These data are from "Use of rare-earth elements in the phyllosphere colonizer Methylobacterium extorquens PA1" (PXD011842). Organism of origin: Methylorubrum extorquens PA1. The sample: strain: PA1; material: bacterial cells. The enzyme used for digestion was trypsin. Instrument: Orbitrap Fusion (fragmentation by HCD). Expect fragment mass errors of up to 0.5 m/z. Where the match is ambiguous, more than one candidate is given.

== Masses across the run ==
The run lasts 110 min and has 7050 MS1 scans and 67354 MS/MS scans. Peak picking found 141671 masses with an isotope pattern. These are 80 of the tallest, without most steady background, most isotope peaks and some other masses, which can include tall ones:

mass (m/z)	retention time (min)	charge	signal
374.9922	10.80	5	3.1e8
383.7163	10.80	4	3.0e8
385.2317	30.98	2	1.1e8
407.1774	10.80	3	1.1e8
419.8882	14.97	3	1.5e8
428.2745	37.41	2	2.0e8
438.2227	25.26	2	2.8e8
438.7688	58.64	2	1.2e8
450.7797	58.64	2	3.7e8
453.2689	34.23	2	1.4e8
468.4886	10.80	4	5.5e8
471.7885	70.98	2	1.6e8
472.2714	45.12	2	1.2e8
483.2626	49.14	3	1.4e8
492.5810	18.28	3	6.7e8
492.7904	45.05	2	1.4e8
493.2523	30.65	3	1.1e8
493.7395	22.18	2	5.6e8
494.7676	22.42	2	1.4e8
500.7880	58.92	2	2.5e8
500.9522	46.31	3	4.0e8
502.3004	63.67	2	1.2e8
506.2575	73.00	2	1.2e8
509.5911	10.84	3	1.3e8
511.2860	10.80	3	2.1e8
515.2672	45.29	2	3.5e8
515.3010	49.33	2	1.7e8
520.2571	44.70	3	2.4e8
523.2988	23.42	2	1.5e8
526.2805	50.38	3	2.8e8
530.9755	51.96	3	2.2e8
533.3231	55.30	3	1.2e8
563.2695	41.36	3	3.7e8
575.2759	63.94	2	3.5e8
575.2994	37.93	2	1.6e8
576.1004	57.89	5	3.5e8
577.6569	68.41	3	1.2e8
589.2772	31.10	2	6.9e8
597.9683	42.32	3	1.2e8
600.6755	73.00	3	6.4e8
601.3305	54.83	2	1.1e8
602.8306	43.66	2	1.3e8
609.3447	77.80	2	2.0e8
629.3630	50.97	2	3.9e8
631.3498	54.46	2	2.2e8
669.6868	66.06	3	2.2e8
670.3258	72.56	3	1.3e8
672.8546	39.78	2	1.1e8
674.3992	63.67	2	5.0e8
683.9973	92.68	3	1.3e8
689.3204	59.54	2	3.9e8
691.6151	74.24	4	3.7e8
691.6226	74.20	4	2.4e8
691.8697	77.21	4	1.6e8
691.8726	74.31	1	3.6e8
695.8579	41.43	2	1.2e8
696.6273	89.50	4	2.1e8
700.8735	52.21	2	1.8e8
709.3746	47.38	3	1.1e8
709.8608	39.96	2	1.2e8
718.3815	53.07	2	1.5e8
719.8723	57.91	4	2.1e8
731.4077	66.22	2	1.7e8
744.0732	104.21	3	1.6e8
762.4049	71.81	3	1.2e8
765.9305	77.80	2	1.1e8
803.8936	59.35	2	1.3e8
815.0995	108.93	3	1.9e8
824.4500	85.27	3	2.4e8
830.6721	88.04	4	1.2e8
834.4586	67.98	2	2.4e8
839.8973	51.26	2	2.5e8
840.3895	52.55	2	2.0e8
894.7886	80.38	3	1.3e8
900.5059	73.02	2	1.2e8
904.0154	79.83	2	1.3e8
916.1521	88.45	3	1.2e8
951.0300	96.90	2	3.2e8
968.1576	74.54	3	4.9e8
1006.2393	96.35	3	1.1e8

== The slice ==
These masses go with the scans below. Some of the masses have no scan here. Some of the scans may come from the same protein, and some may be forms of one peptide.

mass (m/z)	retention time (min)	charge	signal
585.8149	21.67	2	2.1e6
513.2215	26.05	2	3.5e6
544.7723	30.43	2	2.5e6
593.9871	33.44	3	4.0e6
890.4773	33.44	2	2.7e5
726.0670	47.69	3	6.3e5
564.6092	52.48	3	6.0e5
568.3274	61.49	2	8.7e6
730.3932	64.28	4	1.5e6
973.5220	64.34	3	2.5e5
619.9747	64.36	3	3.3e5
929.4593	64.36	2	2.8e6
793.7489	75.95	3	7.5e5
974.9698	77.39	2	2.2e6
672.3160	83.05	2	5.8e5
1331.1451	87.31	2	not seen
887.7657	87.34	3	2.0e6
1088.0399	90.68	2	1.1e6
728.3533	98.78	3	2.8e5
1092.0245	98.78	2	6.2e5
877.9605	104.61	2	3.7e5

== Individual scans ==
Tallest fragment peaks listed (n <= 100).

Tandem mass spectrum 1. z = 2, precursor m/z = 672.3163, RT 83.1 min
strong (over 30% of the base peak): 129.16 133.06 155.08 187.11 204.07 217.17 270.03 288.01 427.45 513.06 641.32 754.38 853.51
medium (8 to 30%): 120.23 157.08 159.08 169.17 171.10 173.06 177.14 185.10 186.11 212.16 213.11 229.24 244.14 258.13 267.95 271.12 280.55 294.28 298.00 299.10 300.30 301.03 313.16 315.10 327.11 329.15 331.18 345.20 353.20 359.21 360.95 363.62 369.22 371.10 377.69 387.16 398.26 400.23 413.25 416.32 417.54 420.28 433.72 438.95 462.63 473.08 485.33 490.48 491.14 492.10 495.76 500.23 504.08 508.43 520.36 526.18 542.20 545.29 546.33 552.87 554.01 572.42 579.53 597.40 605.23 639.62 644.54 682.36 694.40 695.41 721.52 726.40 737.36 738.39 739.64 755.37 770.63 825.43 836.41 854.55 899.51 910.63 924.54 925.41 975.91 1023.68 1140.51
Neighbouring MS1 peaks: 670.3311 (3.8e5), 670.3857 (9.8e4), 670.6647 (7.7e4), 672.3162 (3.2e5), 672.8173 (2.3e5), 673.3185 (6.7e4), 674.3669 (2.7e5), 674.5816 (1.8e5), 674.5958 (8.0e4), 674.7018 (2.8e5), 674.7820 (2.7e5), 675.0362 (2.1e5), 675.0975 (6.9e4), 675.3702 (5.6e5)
Peptide call: DPNWQLVATDAGG
How sure: high
Source protein: Tim44 domain-containing protein (KEC54_08980, A0AAX3WNM7, Methylorubrum extorquens)
Peak labels: {"133.06": "y2+", "159.08": "imm W", "185.10": "a2+", "204.07": "y3+", "299.10": "a3+", "327.11": "b3+", "420.28": "y5+", "491.14": "y6+", "513.06": "b4+", "641.32": "b5+", "737.36": "b6-NH3+", "754.38": "b6+", "755.37": "b6+ 13C", "836.41": "b7-NH3+", "853.51": "b7+", "854.55": "b7+ 13C", "924.54": "b8+", "1140.51": "b10+"}

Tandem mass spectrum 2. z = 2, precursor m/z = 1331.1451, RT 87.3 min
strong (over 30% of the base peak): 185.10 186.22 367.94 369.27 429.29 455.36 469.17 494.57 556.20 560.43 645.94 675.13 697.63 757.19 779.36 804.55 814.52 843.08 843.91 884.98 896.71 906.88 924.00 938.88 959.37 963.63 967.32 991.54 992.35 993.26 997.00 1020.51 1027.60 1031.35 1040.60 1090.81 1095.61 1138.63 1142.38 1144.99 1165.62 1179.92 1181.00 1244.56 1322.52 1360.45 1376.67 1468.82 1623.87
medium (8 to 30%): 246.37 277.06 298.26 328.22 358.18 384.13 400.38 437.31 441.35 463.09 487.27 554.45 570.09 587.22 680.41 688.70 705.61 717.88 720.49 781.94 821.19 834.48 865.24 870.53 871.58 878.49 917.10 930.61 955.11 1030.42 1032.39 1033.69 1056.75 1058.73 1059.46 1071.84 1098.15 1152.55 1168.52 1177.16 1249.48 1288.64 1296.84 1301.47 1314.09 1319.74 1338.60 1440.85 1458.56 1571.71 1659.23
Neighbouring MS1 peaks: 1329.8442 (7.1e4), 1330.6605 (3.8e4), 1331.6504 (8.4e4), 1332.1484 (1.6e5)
Peptide call: DADGKVIDGNAETGVEVPDVWTFAR
How sure: high
Source protein: Tim44 domain-containing protein (KEC54_08980, A0AAX3WNM7, Methylorubrum extorquens)
Peak labels: {"246.37": "y2+", "487.27": "b5+", "494.57": "y4+", "680.41": "y5+", "688.70": "y12++", "779.36": "y6+", "814.52": "b8+", "871.58": "b9+", "991.54": "y8+", "992.35": "y8+ 13C", "1056.75": "b11+", "1090.81": "y9+", "1168.52": "b12-NH3+", "1181.00": "y22++", "1322.52": "parent-H2O++", "1571.71": "b16+"}

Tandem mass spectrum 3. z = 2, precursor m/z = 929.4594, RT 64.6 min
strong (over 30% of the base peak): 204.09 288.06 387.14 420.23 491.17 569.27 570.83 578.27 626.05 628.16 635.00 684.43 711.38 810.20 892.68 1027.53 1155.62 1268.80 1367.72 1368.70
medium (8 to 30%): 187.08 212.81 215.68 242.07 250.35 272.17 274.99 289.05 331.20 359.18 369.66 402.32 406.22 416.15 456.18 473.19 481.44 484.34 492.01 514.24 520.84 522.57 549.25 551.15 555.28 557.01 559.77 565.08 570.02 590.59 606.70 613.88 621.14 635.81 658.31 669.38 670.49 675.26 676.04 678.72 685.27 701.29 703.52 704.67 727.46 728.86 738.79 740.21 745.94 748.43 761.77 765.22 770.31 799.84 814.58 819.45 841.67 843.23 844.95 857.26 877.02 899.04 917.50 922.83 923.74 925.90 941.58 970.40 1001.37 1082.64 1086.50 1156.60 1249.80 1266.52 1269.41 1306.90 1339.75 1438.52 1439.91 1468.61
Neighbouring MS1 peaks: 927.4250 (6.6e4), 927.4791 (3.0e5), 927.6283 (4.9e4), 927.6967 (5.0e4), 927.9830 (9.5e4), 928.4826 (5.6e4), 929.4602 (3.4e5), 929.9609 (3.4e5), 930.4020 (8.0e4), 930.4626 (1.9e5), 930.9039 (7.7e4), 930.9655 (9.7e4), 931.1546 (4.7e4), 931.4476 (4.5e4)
Against scan 1, the neutral mass is about 514.29 Da heavier. Recurring here: scan 1's y3+, y5+ and y6+. Shifted by that mass: that scan's b4+ to 1027.53 (b9+ here), b5+ to 1155.62 (b10+ here), b6+ to 1268.80 (b11+ here), b7+ to 1367.72 (b12+ here).
Peptide call: TLGSRDPNWQLVATDAGG
How sure: high
Source protein: Tim44 domain-containing protein (KEC54_08980, A0AAX3WNM7, Methylorubrum extorquens)
Peak labels: {"187.08": "a2+ or y3-NH3+", "204.09": "y3+", "272.17": "b3+", "331.20": "a4+", "359.18": "b4+", "420.23": "y5+", "473.19": "y6-H2O+", "491.17": "y6+", "578.27": "b10++", "635.00": "b11++", "684.43": "b12++", "703.52": "y8+", "727.46": "b7+", "1027.53": "b9+", "1155.62": "b10+", "1156.60": "b10+ 13C", "1268.80": "b11+", "1339.75": "a12+", "1367.72": "b12+", "1368.70": "b12+ 13C"}

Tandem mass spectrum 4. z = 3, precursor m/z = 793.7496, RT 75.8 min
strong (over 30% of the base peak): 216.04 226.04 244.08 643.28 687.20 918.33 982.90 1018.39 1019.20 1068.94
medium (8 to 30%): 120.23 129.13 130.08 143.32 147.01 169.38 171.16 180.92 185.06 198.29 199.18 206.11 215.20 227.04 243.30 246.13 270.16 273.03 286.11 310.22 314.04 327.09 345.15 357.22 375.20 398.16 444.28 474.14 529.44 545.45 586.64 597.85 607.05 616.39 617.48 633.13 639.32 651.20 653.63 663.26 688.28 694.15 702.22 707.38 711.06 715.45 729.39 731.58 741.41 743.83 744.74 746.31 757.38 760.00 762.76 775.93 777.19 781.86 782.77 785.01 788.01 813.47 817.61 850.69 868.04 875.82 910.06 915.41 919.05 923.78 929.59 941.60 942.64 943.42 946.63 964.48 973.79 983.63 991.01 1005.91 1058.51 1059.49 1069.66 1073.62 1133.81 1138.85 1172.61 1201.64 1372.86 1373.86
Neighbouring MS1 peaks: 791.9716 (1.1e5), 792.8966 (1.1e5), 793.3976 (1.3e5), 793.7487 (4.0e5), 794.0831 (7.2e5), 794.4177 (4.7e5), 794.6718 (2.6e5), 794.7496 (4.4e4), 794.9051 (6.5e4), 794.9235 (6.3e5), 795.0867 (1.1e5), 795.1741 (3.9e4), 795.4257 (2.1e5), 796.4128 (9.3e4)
Peptide call: NETAETTFISIDKAEIAAVEVK
How sure: high
Source protein: Tim44 domain-containing protein (KEC54_08980, A0AAX3WNM7, Methylorubrum extorquens)
Peak labels: {"120.23": "imm F", "129.13": "y1-H2O+", "147.01": "y1+", "216.04": "a2+", "226.04": "b2-H2O+", "244.08": "b2+", "246.13": "y2+", "327.09": "b3-H2O+", "345.15": "b3+", "357.22": "y3-H2O+", "375.20": "y3+", "398.16": "b4-H2O+", "474.14": "y4+", "616.39": "y6+", "617.48": "y6+ 13C", "643.28": "y12++", "687.20": "y13++", "729.39": "y7+", "788.01": "parent-H2O+++", "918.33": "y17++ or b17++", "929.59": "y9+", "982.90": "y18++", "1018.39": "y19++", "1068.94": "y20++", "1172.61": "y11+", "1372.86": "y13+"}

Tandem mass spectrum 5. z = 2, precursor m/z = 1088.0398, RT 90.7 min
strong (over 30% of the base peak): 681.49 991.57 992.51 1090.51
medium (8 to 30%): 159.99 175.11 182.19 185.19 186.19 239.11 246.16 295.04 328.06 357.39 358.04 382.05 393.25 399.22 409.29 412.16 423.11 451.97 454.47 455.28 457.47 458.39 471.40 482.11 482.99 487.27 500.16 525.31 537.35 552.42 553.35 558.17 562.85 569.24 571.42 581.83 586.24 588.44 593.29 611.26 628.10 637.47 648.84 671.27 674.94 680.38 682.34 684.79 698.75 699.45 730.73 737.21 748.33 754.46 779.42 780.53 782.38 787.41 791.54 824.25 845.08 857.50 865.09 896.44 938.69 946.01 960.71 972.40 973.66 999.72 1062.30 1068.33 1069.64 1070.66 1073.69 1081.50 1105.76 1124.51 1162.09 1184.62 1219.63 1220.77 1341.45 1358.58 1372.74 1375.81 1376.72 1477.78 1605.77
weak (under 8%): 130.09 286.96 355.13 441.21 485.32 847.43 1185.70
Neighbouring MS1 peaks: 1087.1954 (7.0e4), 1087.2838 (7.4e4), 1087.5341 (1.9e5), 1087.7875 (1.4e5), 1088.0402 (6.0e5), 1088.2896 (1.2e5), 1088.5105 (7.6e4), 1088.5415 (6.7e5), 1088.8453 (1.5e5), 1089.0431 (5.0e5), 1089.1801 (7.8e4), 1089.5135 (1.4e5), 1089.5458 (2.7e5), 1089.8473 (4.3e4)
Against scan 2, this peptide measures about 486.21 Da lighter. Shared peaks include that scan's y2+, y5+, y6+, y8+ and y9+. Shifted by that mass: scan 2's b8+ to 328.06 (b3+ here).
Peptide call: VIDGNAETGVEVPDVWTFAR
How sure: high
Source protein: Tim44 domain-containing protein (KEC54_08980, A0AAX3WNM7, Methylorubrum extorquens)
Peak labels: {"175.11": "y1+", "185.19": "a2+", "246.16": "y2+", "328.06": "b3+", "393.25": "y3+", "482.11": "b5-NH3+", "552.42": "b6-H2O+", "671.27": "a7+", "680.38": "y5+", "681.49": "b7-H2O+", "699.45": "b7+", "779.42": "y6+", "782.38": "b8-H2O+", "857.50": "b9+", "991.57": "y8+", "992.51": "y8+ 13C", "1090.51": "y9+", "1184.62": "b12+", "1185.70": "b12+ 13C", "1219.63": "y10+", "1375.81": "y12+", "1477.78": "b15-H2O+", "1605.77": "y14+"}

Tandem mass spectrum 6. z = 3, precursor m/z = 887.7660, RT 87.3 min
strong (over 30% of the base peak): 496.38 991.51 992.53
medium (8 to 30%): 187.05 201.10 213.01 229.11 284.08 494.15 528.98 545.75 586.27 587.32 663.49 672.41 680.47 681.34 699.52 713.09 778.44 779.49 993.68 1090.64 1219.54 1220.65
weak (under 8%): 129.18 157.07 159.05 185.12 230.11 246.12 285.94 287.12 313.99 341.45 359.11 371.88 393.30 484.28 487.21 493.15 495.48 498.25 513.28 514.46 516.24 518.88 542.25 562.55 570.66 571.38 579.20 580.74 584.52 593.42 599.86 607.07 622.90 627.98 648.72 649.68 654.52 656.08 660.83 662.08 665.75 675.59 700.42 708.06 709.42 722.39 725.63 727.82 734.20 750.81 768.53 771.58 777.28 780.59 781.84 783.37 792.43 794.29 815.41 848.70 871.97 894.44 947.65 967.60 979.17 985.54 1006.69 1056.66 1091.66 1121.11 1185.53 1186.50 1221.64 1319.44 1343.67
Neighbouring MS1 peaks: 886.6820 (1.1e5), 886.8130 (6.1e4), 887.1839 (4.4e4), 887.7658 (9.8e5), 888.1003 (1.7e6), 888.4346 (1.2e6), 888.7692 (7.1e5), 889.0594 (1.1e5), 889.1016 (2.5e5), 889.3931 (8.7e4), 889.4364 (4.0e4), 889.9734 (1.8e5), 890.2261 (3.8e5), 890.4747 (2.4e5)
The same neutral mass as scan 2, in a different charge state and at about the same time. Shared peaks include that scan's b5+, y2+, y4+, y5+, y6+, y8+ and y9+.
Peptide call: DADGKVIDGNAETGVEVPDVWTFAR
How sure: high
Source protein: Tim44 domain-containing protein (KEC54_08980, A0AAX3WNM7, Methylorubrum extorquens)
Peak labels: {"187.05": "b2+", "229.11": "y2-NH3+", "246.12": "y2+", "284.08": "b3-H2O+", "359.11": "b4+", "393.30": "y3+", "487.21": "b5+", "494.15": "y4+", "496.38": "y8++", "528.98": "b11++", "545.75": "y9++", "586.27": "b6+", "587.32": "b6+ 13C", "593.42": "b12++", "672.41": "b14++", "680.47": "y5+", "699.52": "b7+", "700.42": "b7+ 13C", "713.09": "b15-H2O++", "779.49": "y6+", "780.59": "y6+ 13C", "894.44": "y7+", "985.54": "b10+", "991.51": "y8+", "992.53": "y8+ 13C", "1090.64": "y9+", "1091.66": "y9+ 13C", "1185.53": "b12+", "1186.50": "b12+ 13C", "1219.54": "y10+", "1343.67": "b14+"}

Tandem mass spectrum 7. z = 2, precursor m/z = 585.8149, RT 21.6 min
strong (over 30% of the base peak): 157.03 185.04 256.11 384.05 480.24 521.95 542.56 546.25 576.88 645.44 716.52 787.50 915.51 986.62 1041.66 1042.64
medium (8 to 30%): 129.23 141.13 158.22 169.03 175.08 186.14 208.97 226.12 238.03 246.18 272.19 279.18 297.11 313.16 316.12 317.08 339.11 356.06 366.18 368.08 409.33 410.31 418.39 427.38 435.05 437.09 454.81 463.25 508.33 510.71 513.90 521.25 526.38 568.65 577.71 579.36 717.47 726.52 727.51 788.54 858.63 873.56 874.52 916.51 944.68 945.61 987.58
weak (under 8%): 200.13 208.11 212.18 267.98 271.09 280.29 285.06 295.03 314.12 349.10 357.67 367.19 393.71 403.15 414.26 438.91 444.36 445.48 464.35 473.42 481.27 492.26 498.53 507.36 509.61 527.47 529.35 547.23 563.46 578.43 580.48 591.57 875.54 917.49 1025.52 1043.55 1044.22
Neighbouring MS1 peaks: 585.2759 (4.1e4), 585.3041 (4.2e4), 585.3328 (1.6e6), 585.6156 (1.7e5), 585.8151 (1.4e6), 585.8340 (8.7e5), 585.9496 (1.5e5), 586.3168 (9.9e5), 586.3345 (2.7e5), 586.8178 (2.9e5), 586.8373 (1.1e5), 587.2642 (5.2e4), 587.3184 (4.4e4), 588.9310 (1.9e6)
Peptide call: SPAGAAAVQTAAR
How sure: high
Source protein: Tim44 domain-containing protein (KEC54_08980, A0AAX3WNM7, Methylorubrum extorquens)
Peak labels: {"157.03": "a2+", "175.08": "y1+", "185.04": "b2+", "238.03": "b3-H2O+", "246.18": "y2+", "256.11": "b3+", "285.06": "a4+", "295.03": "b4-H2O+", "313.16": "b4+", "317.08": "y3+", "366.18": "b5-H2O+", "367.19": "b5-H2O+ 13C", "384.05": "b5+", "418.39": "y4+", "508.33": "b7-H2O+", "526.38": "b7+", "527.47": "b7+ 13C", "529.35": "y5-NH3+", "542.56": "y12++", "546.25": "y5+", "547.23": "y5+ 13C", "576.88": "parent-H2O++", "645.44": "y6+", "716.52": "y7+", "717.47": "y7+ 13C", "787.50": "y8+", "788.54": "y8+ 13C", "858.63": "y9+", "915.51": "y10+", "916.51": "y10+ 13C", "986.62": "y11+", "987.58": "y11+ 13C"}

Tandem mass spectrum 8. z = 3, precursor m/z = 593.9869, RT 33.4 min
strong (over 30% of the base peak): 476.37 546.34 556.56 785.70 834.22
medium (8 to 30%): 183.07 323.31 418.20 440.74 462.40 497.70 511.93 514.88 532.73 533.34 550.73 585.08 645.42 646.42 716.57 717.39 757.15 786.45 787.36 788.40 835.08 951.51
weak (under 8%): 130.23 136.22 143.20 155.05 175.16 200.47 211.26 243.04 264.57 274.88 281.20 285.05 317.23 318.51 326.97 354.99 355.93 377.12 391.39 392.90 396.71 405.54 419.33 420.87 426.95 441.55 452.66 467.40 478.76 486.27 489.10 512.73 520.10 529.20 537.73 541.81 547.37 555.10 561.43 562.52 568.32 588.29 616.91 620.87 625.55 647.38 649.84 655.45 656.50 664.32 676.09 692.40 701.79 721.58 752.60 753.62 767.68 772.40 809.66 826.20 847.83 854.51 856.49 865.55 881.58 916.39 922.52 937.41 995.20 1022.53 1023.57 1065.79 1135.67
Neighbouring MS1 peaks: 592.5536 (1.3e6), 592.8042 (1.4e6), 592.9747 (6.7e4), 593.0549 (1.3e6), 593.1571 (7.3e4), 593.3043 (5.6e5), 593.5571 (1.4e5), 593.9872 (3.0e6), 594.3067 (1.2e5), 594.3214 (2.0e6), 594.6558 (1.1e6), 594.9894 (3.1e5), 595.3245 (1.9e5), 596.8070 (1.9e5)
Relative to scan 7, this peptide measures about 609.32 Da heavier. Shared peaks include that scan's y1+, y3+, y4+, y5+, y6+ and y7+. Shifted by that mass: scan 7's b3+ to 865.55 (b9+ here), b4+ to 922.52 (b10+ here), b7+ to 1135.67 (b13+ here).
Peptide call: LPGADRSPAGAAAVQTAAR
How sure: high
Source protein: Tim44 domain-containing protein (KEC54_08980, A0AAX3WNM7, Methylorubrum extorquens)
Peak labels: {"175.16": "y1+", "183.07": "a2+", "211.26": "b2+", "317.23": "y3+", "323.31": "y6++", "418.20": "y4+", "419.33": "y4+ 13C", "497.70": "b11++", "532.73": "b12++", "546.34": "y5+", "547.37": "y5+ 13C", "556.56": "y18+++", "645.42": "y6+", "646.42": "y6+ 13C", "716.57": "y7+", "717.39": "y7+ 13C", "757.15": "y16++", "785.70": "y17++", "834.22": "y18++", "865.55": "b9+", "922.52": "b10+", "1135.67": "b13+"}

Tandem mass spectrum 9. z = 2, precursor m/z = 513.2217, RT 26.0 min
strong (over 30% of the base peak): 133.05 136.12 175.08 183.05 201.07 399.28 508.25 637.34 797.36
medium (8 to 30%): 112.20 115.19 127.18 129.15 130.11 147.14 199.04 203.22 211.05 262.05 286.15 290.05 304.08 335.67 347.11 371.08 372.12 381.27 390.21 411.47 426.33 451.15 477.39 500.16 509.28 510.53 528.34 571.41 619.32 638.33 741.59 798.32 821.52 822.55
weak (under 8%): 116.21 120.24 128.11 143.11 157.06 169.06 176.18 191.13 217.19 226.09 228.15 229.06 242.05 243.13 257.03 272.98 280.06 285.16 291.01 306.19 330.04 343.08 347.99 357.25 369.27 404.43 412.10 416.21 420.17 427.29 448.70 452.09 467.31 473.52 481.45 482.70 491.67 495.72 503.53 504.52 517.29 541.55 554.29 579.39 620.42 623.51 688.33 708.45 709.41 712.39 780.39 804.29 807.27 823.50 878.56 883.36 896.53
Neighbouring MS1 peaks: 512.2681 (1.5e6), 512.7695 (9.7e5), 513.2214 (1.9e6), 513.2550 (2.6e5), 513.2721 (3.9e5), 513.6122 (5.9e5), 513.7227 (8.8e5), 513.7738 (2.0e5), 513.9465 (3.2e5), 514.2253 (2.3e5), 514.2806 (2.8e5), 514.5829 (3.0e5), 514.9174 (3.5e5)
Peptide call: EVC[Carbamidomethyl]EGFER
How sure: high
Source protein: Tim44 domain-containing protein (KEC54_08980, A0AAX3WNM7, Methylorubrum extorquens)
Peak labels: {"157.06": "y1-H2O+", "175.08": "y1+", "201.07": "a2+", "211.05": "b2-H2O+", "229.06": "b2+", "286.15": "y2-H2O+", "304.08": "y2+", "371.08": "b3-H2O+", "372.12": "b3-H2O+ 13C", "399.28": "y6++", "451.15": "y3+", "452.09": "y3+ 13C", "500.16": "b4-H2O+", "508.25": "y4+", "509.28": "y4+ 13C", "619.32": "y5-H2O+", "620.42": "y5-H2O+ 13C", "637.34": "y5+", "638.33": "y5+ 13C", "797.36": "y6+", "798.32": "y6+ 13C"}

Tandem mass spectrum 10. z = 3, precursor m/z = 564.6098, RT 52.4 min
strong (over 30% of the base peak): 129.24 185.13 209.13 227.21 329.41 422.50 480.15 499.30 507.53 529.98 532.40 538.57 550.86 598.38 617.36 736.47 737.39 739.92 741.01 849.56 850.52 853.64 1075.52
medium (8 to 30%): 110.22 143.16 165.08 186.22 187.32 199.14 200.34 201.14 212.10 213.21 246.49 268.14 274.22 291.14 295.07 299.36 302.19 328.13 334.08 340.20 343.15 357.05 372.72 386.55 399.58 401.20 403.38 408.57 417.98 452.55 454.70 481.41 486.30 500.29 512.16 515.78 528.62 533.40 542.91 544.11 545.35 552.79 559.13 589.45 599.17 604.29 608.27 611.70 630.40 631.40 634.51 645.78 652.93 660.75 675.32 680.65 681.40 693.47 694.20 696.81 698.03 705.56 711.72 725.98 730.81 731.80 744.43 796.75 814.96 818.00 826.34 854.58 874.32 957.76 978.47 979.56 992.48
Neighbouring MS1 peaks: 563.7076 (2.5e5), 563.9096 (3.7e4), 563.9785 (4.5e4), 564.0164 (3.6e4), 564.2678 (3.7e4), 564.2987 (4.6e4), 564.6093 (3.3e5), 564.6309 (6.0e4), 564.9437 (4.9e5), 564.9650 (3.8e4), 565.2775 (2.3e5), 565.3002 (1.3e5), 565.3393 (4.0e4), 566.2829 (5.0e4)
Peptide call: [Carbamyl]-DLHAHPEIGFEEVR
How sure: low
Source protein: Amidohydrolase (KEC54_24150, A0AAX3WFU3, Methylorubrum extorquens), if the peptide is right
Peak labels: {"110.22": "imm H", "274.22": "y2+", "403.38": "y3+", "422.50": "b7++", "507.53": "b9++", "532.40": "y4+", "533.40": "y4+ 13C", "538.57": "y9++", "617.36": "b5+", "736.47": "y6+", "849.56": "y7+", "1075.52": "y9+"}

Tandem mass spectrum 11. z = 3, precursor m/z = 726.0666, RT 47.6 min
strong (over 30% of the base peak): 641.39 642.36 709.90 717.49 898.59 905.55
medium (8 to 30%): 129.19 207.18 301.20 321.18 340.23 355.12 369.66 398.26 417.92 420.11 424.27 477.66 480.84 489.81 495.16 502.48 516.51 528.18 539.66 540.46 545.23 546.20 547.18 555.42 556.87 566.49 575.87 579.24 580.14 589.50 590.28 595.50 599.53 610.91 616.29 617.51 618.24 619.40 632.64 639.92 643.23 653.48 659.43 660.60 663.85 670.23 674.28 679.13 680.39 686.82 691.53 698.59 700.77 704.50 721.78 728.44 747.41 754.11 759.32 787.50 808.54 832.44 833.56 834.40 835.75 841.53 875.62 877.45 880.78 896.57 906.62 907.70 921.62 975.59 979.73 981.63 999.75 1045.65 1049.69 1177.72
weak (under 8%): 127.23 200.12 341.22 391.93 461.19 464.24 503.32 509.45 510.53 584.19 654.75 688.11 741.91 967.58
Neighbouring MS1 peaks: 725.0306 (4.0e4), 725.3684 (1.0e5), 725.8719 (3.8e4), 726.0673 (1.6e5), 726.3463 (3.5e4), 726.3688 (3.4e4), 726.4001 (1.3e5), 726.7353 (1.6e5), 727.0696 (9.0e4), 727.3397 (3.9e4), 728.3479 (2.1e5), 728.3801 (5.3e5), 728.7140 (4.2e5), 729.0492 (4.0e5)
Peptide call: VPRPDAATIGAQTGTVPAAVQR
How sure: fairly high
Source protein: Tetratricopeptide repeat protein (KEC54_07860, A0AAX3WIP4, Methylorubrum extorquens)
Peak labels: {"489.81": "b10++", "589.50": "b12++", "619.40": "b6-NH3+ or y13-H2O++", "639.92": "b13++", "641.39": "y6+", "642.36": "y6+ 13C", "709.90": "b15-H2O++", "808.54": "b8+", "841.53": "y8+", "898.59": "y9+", "921.62": "b9+", "981.63": "y10-H2O+ or y20-H2O++", "999.75": "y10+", "1049.69": "b11+", "1177.72": "b12+"}

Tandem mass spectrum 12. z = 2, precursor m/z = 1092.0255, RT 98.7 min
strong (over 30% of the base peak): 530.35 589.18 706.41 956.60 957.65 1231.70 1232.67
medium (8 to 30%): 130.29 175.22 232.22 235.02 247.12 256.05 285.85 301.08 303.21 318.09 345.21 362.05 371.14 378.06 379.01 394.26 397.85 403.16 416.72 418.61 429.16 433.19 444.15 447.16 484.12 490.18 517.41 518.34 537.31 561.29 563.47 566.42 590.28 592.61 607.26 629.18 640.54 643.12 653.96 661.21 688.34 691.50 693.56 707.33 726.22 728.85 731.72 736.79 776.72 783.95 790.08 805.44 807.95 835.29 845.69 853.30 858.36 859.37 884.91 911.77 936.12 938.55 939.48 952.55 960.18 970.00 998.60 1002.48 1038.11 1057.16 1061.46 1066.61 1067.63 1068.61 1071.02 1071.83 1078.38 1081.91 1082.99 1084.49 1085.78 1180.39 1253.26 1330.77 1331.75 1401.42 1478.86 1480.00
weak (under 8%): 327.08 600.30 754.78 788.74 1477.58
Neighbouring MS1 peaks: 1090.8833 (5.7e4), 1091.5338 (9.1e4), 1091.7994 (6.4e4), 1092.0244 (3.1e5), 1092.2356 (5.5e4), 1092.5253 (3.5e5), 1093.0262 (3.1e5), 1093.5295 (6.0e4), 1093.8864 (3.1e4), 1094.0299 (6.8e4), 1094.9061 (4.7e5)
Peptide call: DFDGTAVFVFQPAEEGLGGAR
How sure: high
Source protein: Amidohydrolase (KEC54_24150, A0AAX3WFU3, Methylorubrum extorquens)
Peak labels: {"175.22": "y1+", "303.21": "y3+", "518.34": "b5-H2O+", "530.35": "y6+", "589.18": "b6-H2O+", "590.28": "b6-H2O+ 13C", "607.26": "b6+", "688.34": "b7-H2O+", "706.41": "b7+", "707.33": "b7+ 13C", "788.74": "y15++", "853.30": "b8+", "938.55": "y10-H2O+", "952.55": "b9+", "956.60": "y10+", "957.65": "y10+ 13C", "1066.61": "y11-H2O+", "1067.63": "y11-NH3+", "1068.61": "y11-NH3+ 13C", "1084.49": "y11+", "1231.70": "y12+", "1330.77": "y13+"}

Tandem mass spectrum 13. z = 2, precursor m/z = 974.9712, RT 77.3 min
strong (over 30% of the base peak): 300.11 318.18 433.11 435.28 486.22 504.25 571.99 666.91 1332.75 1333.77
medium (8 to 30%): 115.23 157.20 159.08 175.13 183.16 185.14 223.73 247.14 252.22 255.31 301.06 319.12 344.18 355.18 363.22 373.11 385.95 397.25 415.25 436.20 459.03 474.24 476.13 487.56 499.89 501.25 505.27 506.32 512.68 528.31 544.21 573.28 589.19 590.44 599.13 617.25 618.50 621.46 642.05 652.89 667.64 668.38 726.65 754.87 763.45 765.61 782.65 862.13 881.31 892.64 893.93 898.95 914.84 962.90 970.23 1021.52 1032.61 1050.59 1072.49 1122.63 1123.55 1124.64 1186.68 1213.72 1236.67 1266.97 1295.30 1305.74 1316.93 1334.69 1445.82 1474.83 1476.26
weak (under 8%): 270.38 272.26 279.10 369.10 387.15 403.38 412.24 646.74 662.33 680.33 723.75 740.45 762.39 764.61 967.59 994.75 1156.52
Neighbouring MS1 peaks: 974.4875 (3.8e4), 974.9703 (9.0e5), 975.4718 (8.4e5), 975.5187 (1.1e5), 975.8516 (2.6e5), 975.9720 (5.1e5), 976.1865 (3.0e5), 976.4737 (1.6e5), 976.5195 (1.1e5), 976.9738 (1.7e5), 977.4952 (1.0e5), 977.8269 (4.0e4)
Peptide call: ADMDALPITEETNLPYR
How sure: high
Source protein: Amidohydrolase (KEC54_24150, A0AAX3WFU3, Methylorubrum extorquens)
Peak labels: {"157.20": "y1-H2O+", "159.08": "a2+", "175.13": "y1+", "300.11": "b3-H2O+", "318.18": "b3+", "415.25": "b4-H2O+", "433.11": "b4+", "435.28": "y3+", "436.20": "y3+ 13C", "486.22": "b5-H2O+", "504.25": "b5+", "505.27": "b5+ 13C", "617.25": "b6+", "618.50": "y10++", "662.33": "y5+", "666.91": "y11++", "723.75": "y12++", "763.45": "y6+", "892.64": "y7+", "1021.52": "y8+", "1122.63": "y9+", "1186.68": "b11+", "1332.75": "y11+", "1445.82": "y12+"}

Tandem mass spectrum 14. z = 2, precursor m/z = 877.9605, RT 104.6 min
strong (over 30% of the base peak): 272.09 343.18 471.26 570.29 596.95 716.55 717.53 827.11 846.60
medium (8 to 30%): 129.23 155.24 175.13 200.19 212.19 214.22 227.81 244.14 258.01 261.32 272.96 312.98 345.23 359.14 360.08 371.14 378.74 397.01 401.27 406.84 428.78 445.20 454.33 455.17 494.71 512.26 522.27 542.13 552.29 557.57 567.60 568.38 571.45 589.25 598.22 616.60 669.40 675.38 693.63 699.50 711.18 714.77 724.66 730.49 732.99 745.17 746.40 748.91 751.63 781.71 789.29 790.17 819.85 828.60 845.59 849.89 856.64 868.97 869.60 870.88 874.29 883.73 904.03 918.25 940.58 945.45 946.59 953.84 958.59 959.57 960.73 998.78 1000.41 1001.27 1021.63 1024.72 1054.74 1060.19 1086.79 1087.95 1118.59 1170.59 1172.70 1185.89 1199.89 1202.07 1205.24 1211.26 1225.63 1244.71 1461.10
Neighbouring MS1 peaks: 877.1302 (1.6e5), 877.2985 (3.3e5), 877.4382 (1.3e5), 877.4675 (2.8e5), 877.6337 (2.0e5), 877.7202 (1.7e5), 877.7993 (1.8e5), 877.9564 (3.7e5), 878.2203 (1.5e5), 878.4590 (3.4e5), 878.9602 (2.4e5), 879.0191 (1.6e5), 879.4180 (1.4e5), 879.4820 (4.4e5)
Peptide call: [Carbamyl]-GLEQVVQLEPAFEPR
How sure: fairly high
Source protein: Tim44 domain-containing protein (KEC54_08980, A0AAX3WNM7, Methylorubrum extorquens)
Peak labels: {"175.13": "y1+", "214.22": "b2+", "272.09": "y2+", "343.18": "b3+", "401.27": "y3+", "454.33": "b4-NH3+", "471.26": "b4+", "552.29": "b5-H2O+", "570.29": "b5+", "571.45": "b5+ 13C", "669.40": "b6+", "716.55": "y6+", "717.53": "y6+ 13C", "845.59": "y7+", "868.97": "parent-H2O++", "940.58": "y8-H2O+", "958.59": "y8+", "959.57": "y8+ 13C", "1021.63": "b9-H2O+", "1118.59": "b10-H2O+"}

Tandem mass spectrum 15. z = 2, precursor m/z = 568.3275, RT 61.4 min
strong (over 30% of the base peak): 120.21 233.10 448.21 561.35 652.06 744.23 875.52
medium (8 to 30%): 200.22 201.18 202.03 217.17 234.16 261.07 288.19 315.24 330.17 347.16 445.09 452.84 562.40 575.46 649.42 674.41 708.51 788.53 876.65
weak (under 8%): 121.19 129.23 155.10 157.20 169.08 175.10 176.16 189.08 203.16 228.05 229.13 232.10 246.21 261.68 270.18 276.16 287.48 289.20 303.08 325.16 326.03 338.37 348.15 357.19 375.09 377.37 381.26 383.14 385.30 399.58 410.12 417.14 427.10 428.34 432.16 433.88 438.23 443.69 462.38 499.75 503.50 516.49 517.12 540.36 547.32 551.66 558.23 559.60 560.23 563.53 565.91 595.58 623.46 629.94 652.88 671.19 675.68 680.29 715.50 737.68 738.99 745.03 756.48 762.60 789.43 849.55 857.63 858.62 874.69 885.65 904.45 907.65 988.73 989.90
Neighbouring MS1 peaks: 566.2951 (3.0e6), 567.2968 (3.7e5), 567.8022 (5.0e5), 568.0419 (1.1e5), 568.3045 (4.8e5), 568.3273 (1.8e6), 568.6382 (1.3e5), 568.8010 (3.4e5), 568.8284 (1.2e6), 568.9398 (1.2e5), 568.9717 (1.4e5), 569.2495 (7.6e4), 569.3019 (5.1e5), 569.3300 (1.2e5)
Peptide call: FLSNLITATR
How sure: high
Source protein: Tim44 domain-containing protein (KEC54_08980, A0AAX3WNM7, Methylorubrum extorquens)
Peak labels: {"175.10": "y1+", "233.10": "a2+", "261.07": "b2+", "276.16": "y2+", "330.17": "b3-H2O+ or y3-NH3+", "347.16": "y3+", "445.09": "b4-NH3+", "448.21": "y4+", "561.35": "y5+", "562.40": "y5+ 13C", "575.46": "b5+", "674.41": "y6+", "788.53": "y7+", "875.52": "y8+", "876.65": "y8+ 13C"}

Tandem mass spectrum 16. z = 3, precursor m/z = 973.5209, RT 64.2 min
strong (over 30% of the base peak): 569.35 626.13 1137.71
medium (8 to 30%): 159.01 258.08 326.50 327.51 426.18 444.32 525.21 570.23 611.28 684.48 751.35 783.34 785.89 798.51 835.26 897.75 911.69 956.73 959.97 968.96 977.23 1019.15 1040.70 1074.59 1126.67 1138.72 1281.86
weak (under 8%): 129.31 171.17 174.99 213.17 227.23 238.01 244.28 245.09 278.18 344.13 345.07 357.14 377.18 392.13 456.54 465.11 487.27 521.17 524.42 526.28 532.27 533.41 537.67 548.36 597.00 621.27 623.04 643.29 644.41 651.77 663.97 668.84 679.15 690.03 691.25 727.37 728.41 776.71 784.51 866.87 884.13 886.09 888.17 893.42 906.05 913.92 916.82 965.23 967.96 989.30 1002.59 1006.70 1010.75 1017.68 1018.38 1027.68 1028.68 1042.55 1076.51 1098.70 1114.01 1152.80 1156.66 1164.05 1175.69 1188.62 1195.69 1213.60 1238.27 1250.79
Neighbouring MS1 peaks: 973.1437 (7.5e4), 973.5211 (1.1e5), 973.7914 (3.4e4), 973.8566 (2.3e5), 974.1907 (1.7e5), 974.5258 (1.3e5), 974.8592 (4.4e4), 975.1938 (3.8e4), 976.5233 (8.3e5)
Peptide call: SAVVSVTQIHAGAAYNVIPEGAHLTGTVR
How sure: high
Source protein: Amidohydrolase (KEC54_24150, A0AAX3WFU3, Methylorubrum extorquens)
Peak labels: {"159.01": "b2+", "258.08": "b3+", "426.18": "b5-H2O+", "444.32": "b5+", "533.41": "y5+", "569.35": "y11++", "611.28": "b13++", "626.13": "y12++", "644.41": "b7+", "783.34": "y7+", "784.51": "y7+ 13C", "785.89": "b16++", "835.26": "b17++", "911.69": "y9+", "1017.68": "y20++", "1040.70": "y10+", "1137.71": "y11+", "1138.72": "y11+ 13C", "1238.27": "y24++", "1250.79": "y12+", "1281.86": "y25++"}

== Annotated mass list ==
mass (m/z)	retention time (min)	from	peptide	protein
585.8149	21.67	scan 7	SPAGAAAVQTAAR	Tim44 domain-containing protein (A0AAX3WNM7)
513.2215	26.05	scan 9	EVC[Carbamidomethyl]EGFER	Tim44 domain-containing protein (A0AAX3WNM7)
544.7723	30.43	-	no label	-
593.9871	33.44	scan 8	LPGADRSPAGAAAVQTAAR	Tim44 domain-containing protein (A0AAX3WNM7)
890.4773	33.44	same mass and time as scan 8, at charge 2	LPGADRSPAGAAAVQTAAR	Tim44 domain-containing protein (A0AAX3WNM7)
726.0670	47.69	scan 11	VPRPDAATIGAQTGTVPAAVQR	Tetratricopeptide repeat protein (A0AAX3WIP4)
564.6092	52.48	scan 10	[Carbamyl]-DLHAHPEIGFEEVR (uncertain)	Amidohydrolase (A0AAX3WFU3), if the peptide is right
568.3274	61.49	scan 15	FLSNLITATR	Tim44 domain-containing protein (A0AAX3WNM7)
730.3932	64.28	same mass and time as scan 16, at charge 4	SAVVSVTQIHAGAAYNVIPEGAHLTGTVR	Amidohydrolase (A0AAX3WFU3)
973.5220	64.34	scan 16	SAVVSVTQIHAGAAYNVIPEGAHLTGTVR	Amidohydrolase (A0AAX3WFU3)
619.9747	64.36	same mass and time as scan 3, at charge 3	TLGSRDPNWQLVATDAGG	Tim44 domain-containing protein (A0AAX3WNM7)
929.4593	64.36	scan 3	TLGSRDPNWQLVATDAGG	Tim44 domain-containing protein (A0AAX3WNM7)
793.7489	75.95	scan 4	NETAETTFISIDKAEIAAVEVK	Tim44 domain-containing protein (A0AAX3WNM7)
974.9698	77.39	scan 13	ADMDALPITEETNLPYR	Amidohydrolase (A0AAX3WFU3)
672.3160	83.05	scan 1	DPNWQLVATDAGG	Tim44 domain-containing protein (A0AAX3WNM7)
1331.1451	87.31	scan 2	DADGKVIDGNAETGVEVPDVWTFAR	Tim44 domain-containing protein (A0AAX3WNM7)
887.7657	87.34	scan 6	DADGKVIDGNAETGVEVPDVWTFAR	Tim44 domain-containing protein (A0AAX3WNM7)
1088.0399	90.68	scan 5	VIDGNAETGVEVPDVWTFAR	Tim44 domain-containing protein (A0AAX3WNM7)
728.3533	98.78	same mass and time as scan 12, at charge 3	DFDGTAVFVFQPAEEGLGGAR	Amidohydrolase (A0AAX3WFU3)
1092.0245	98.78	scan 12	DFDGTAVFVFQPAEEGLGGAR	Amidohydrolase (A0AAX3WFU3)
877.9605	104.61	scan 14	[Carbamyl]-GLEQVVQLEPAFEPR	Tim44 domain-containing protein (A0AAX3WNM7)

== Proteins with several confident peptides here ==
- Scans 1, 2, 3, 4, 5, 6, 7, 8, 9, 14 and 15: 10 peptides of Tim44 domain-containing protein (KEC54_08980, A0AAX3WNM7, Methylorubrum extorquens). These scans cover residues 61-79, 94-108, 140-147, 156-177 and 187-239 of its 239 residues.
- Scans 12, 13 and 16: 3 peptides of Amidohydrolase (KEC54_24150, A0AAX3WFU3, Methylorubrum extorquens). These scans cover residues 75-91, 122-142 and 230-258 of its 385 residues. Scan 10 may belong here too.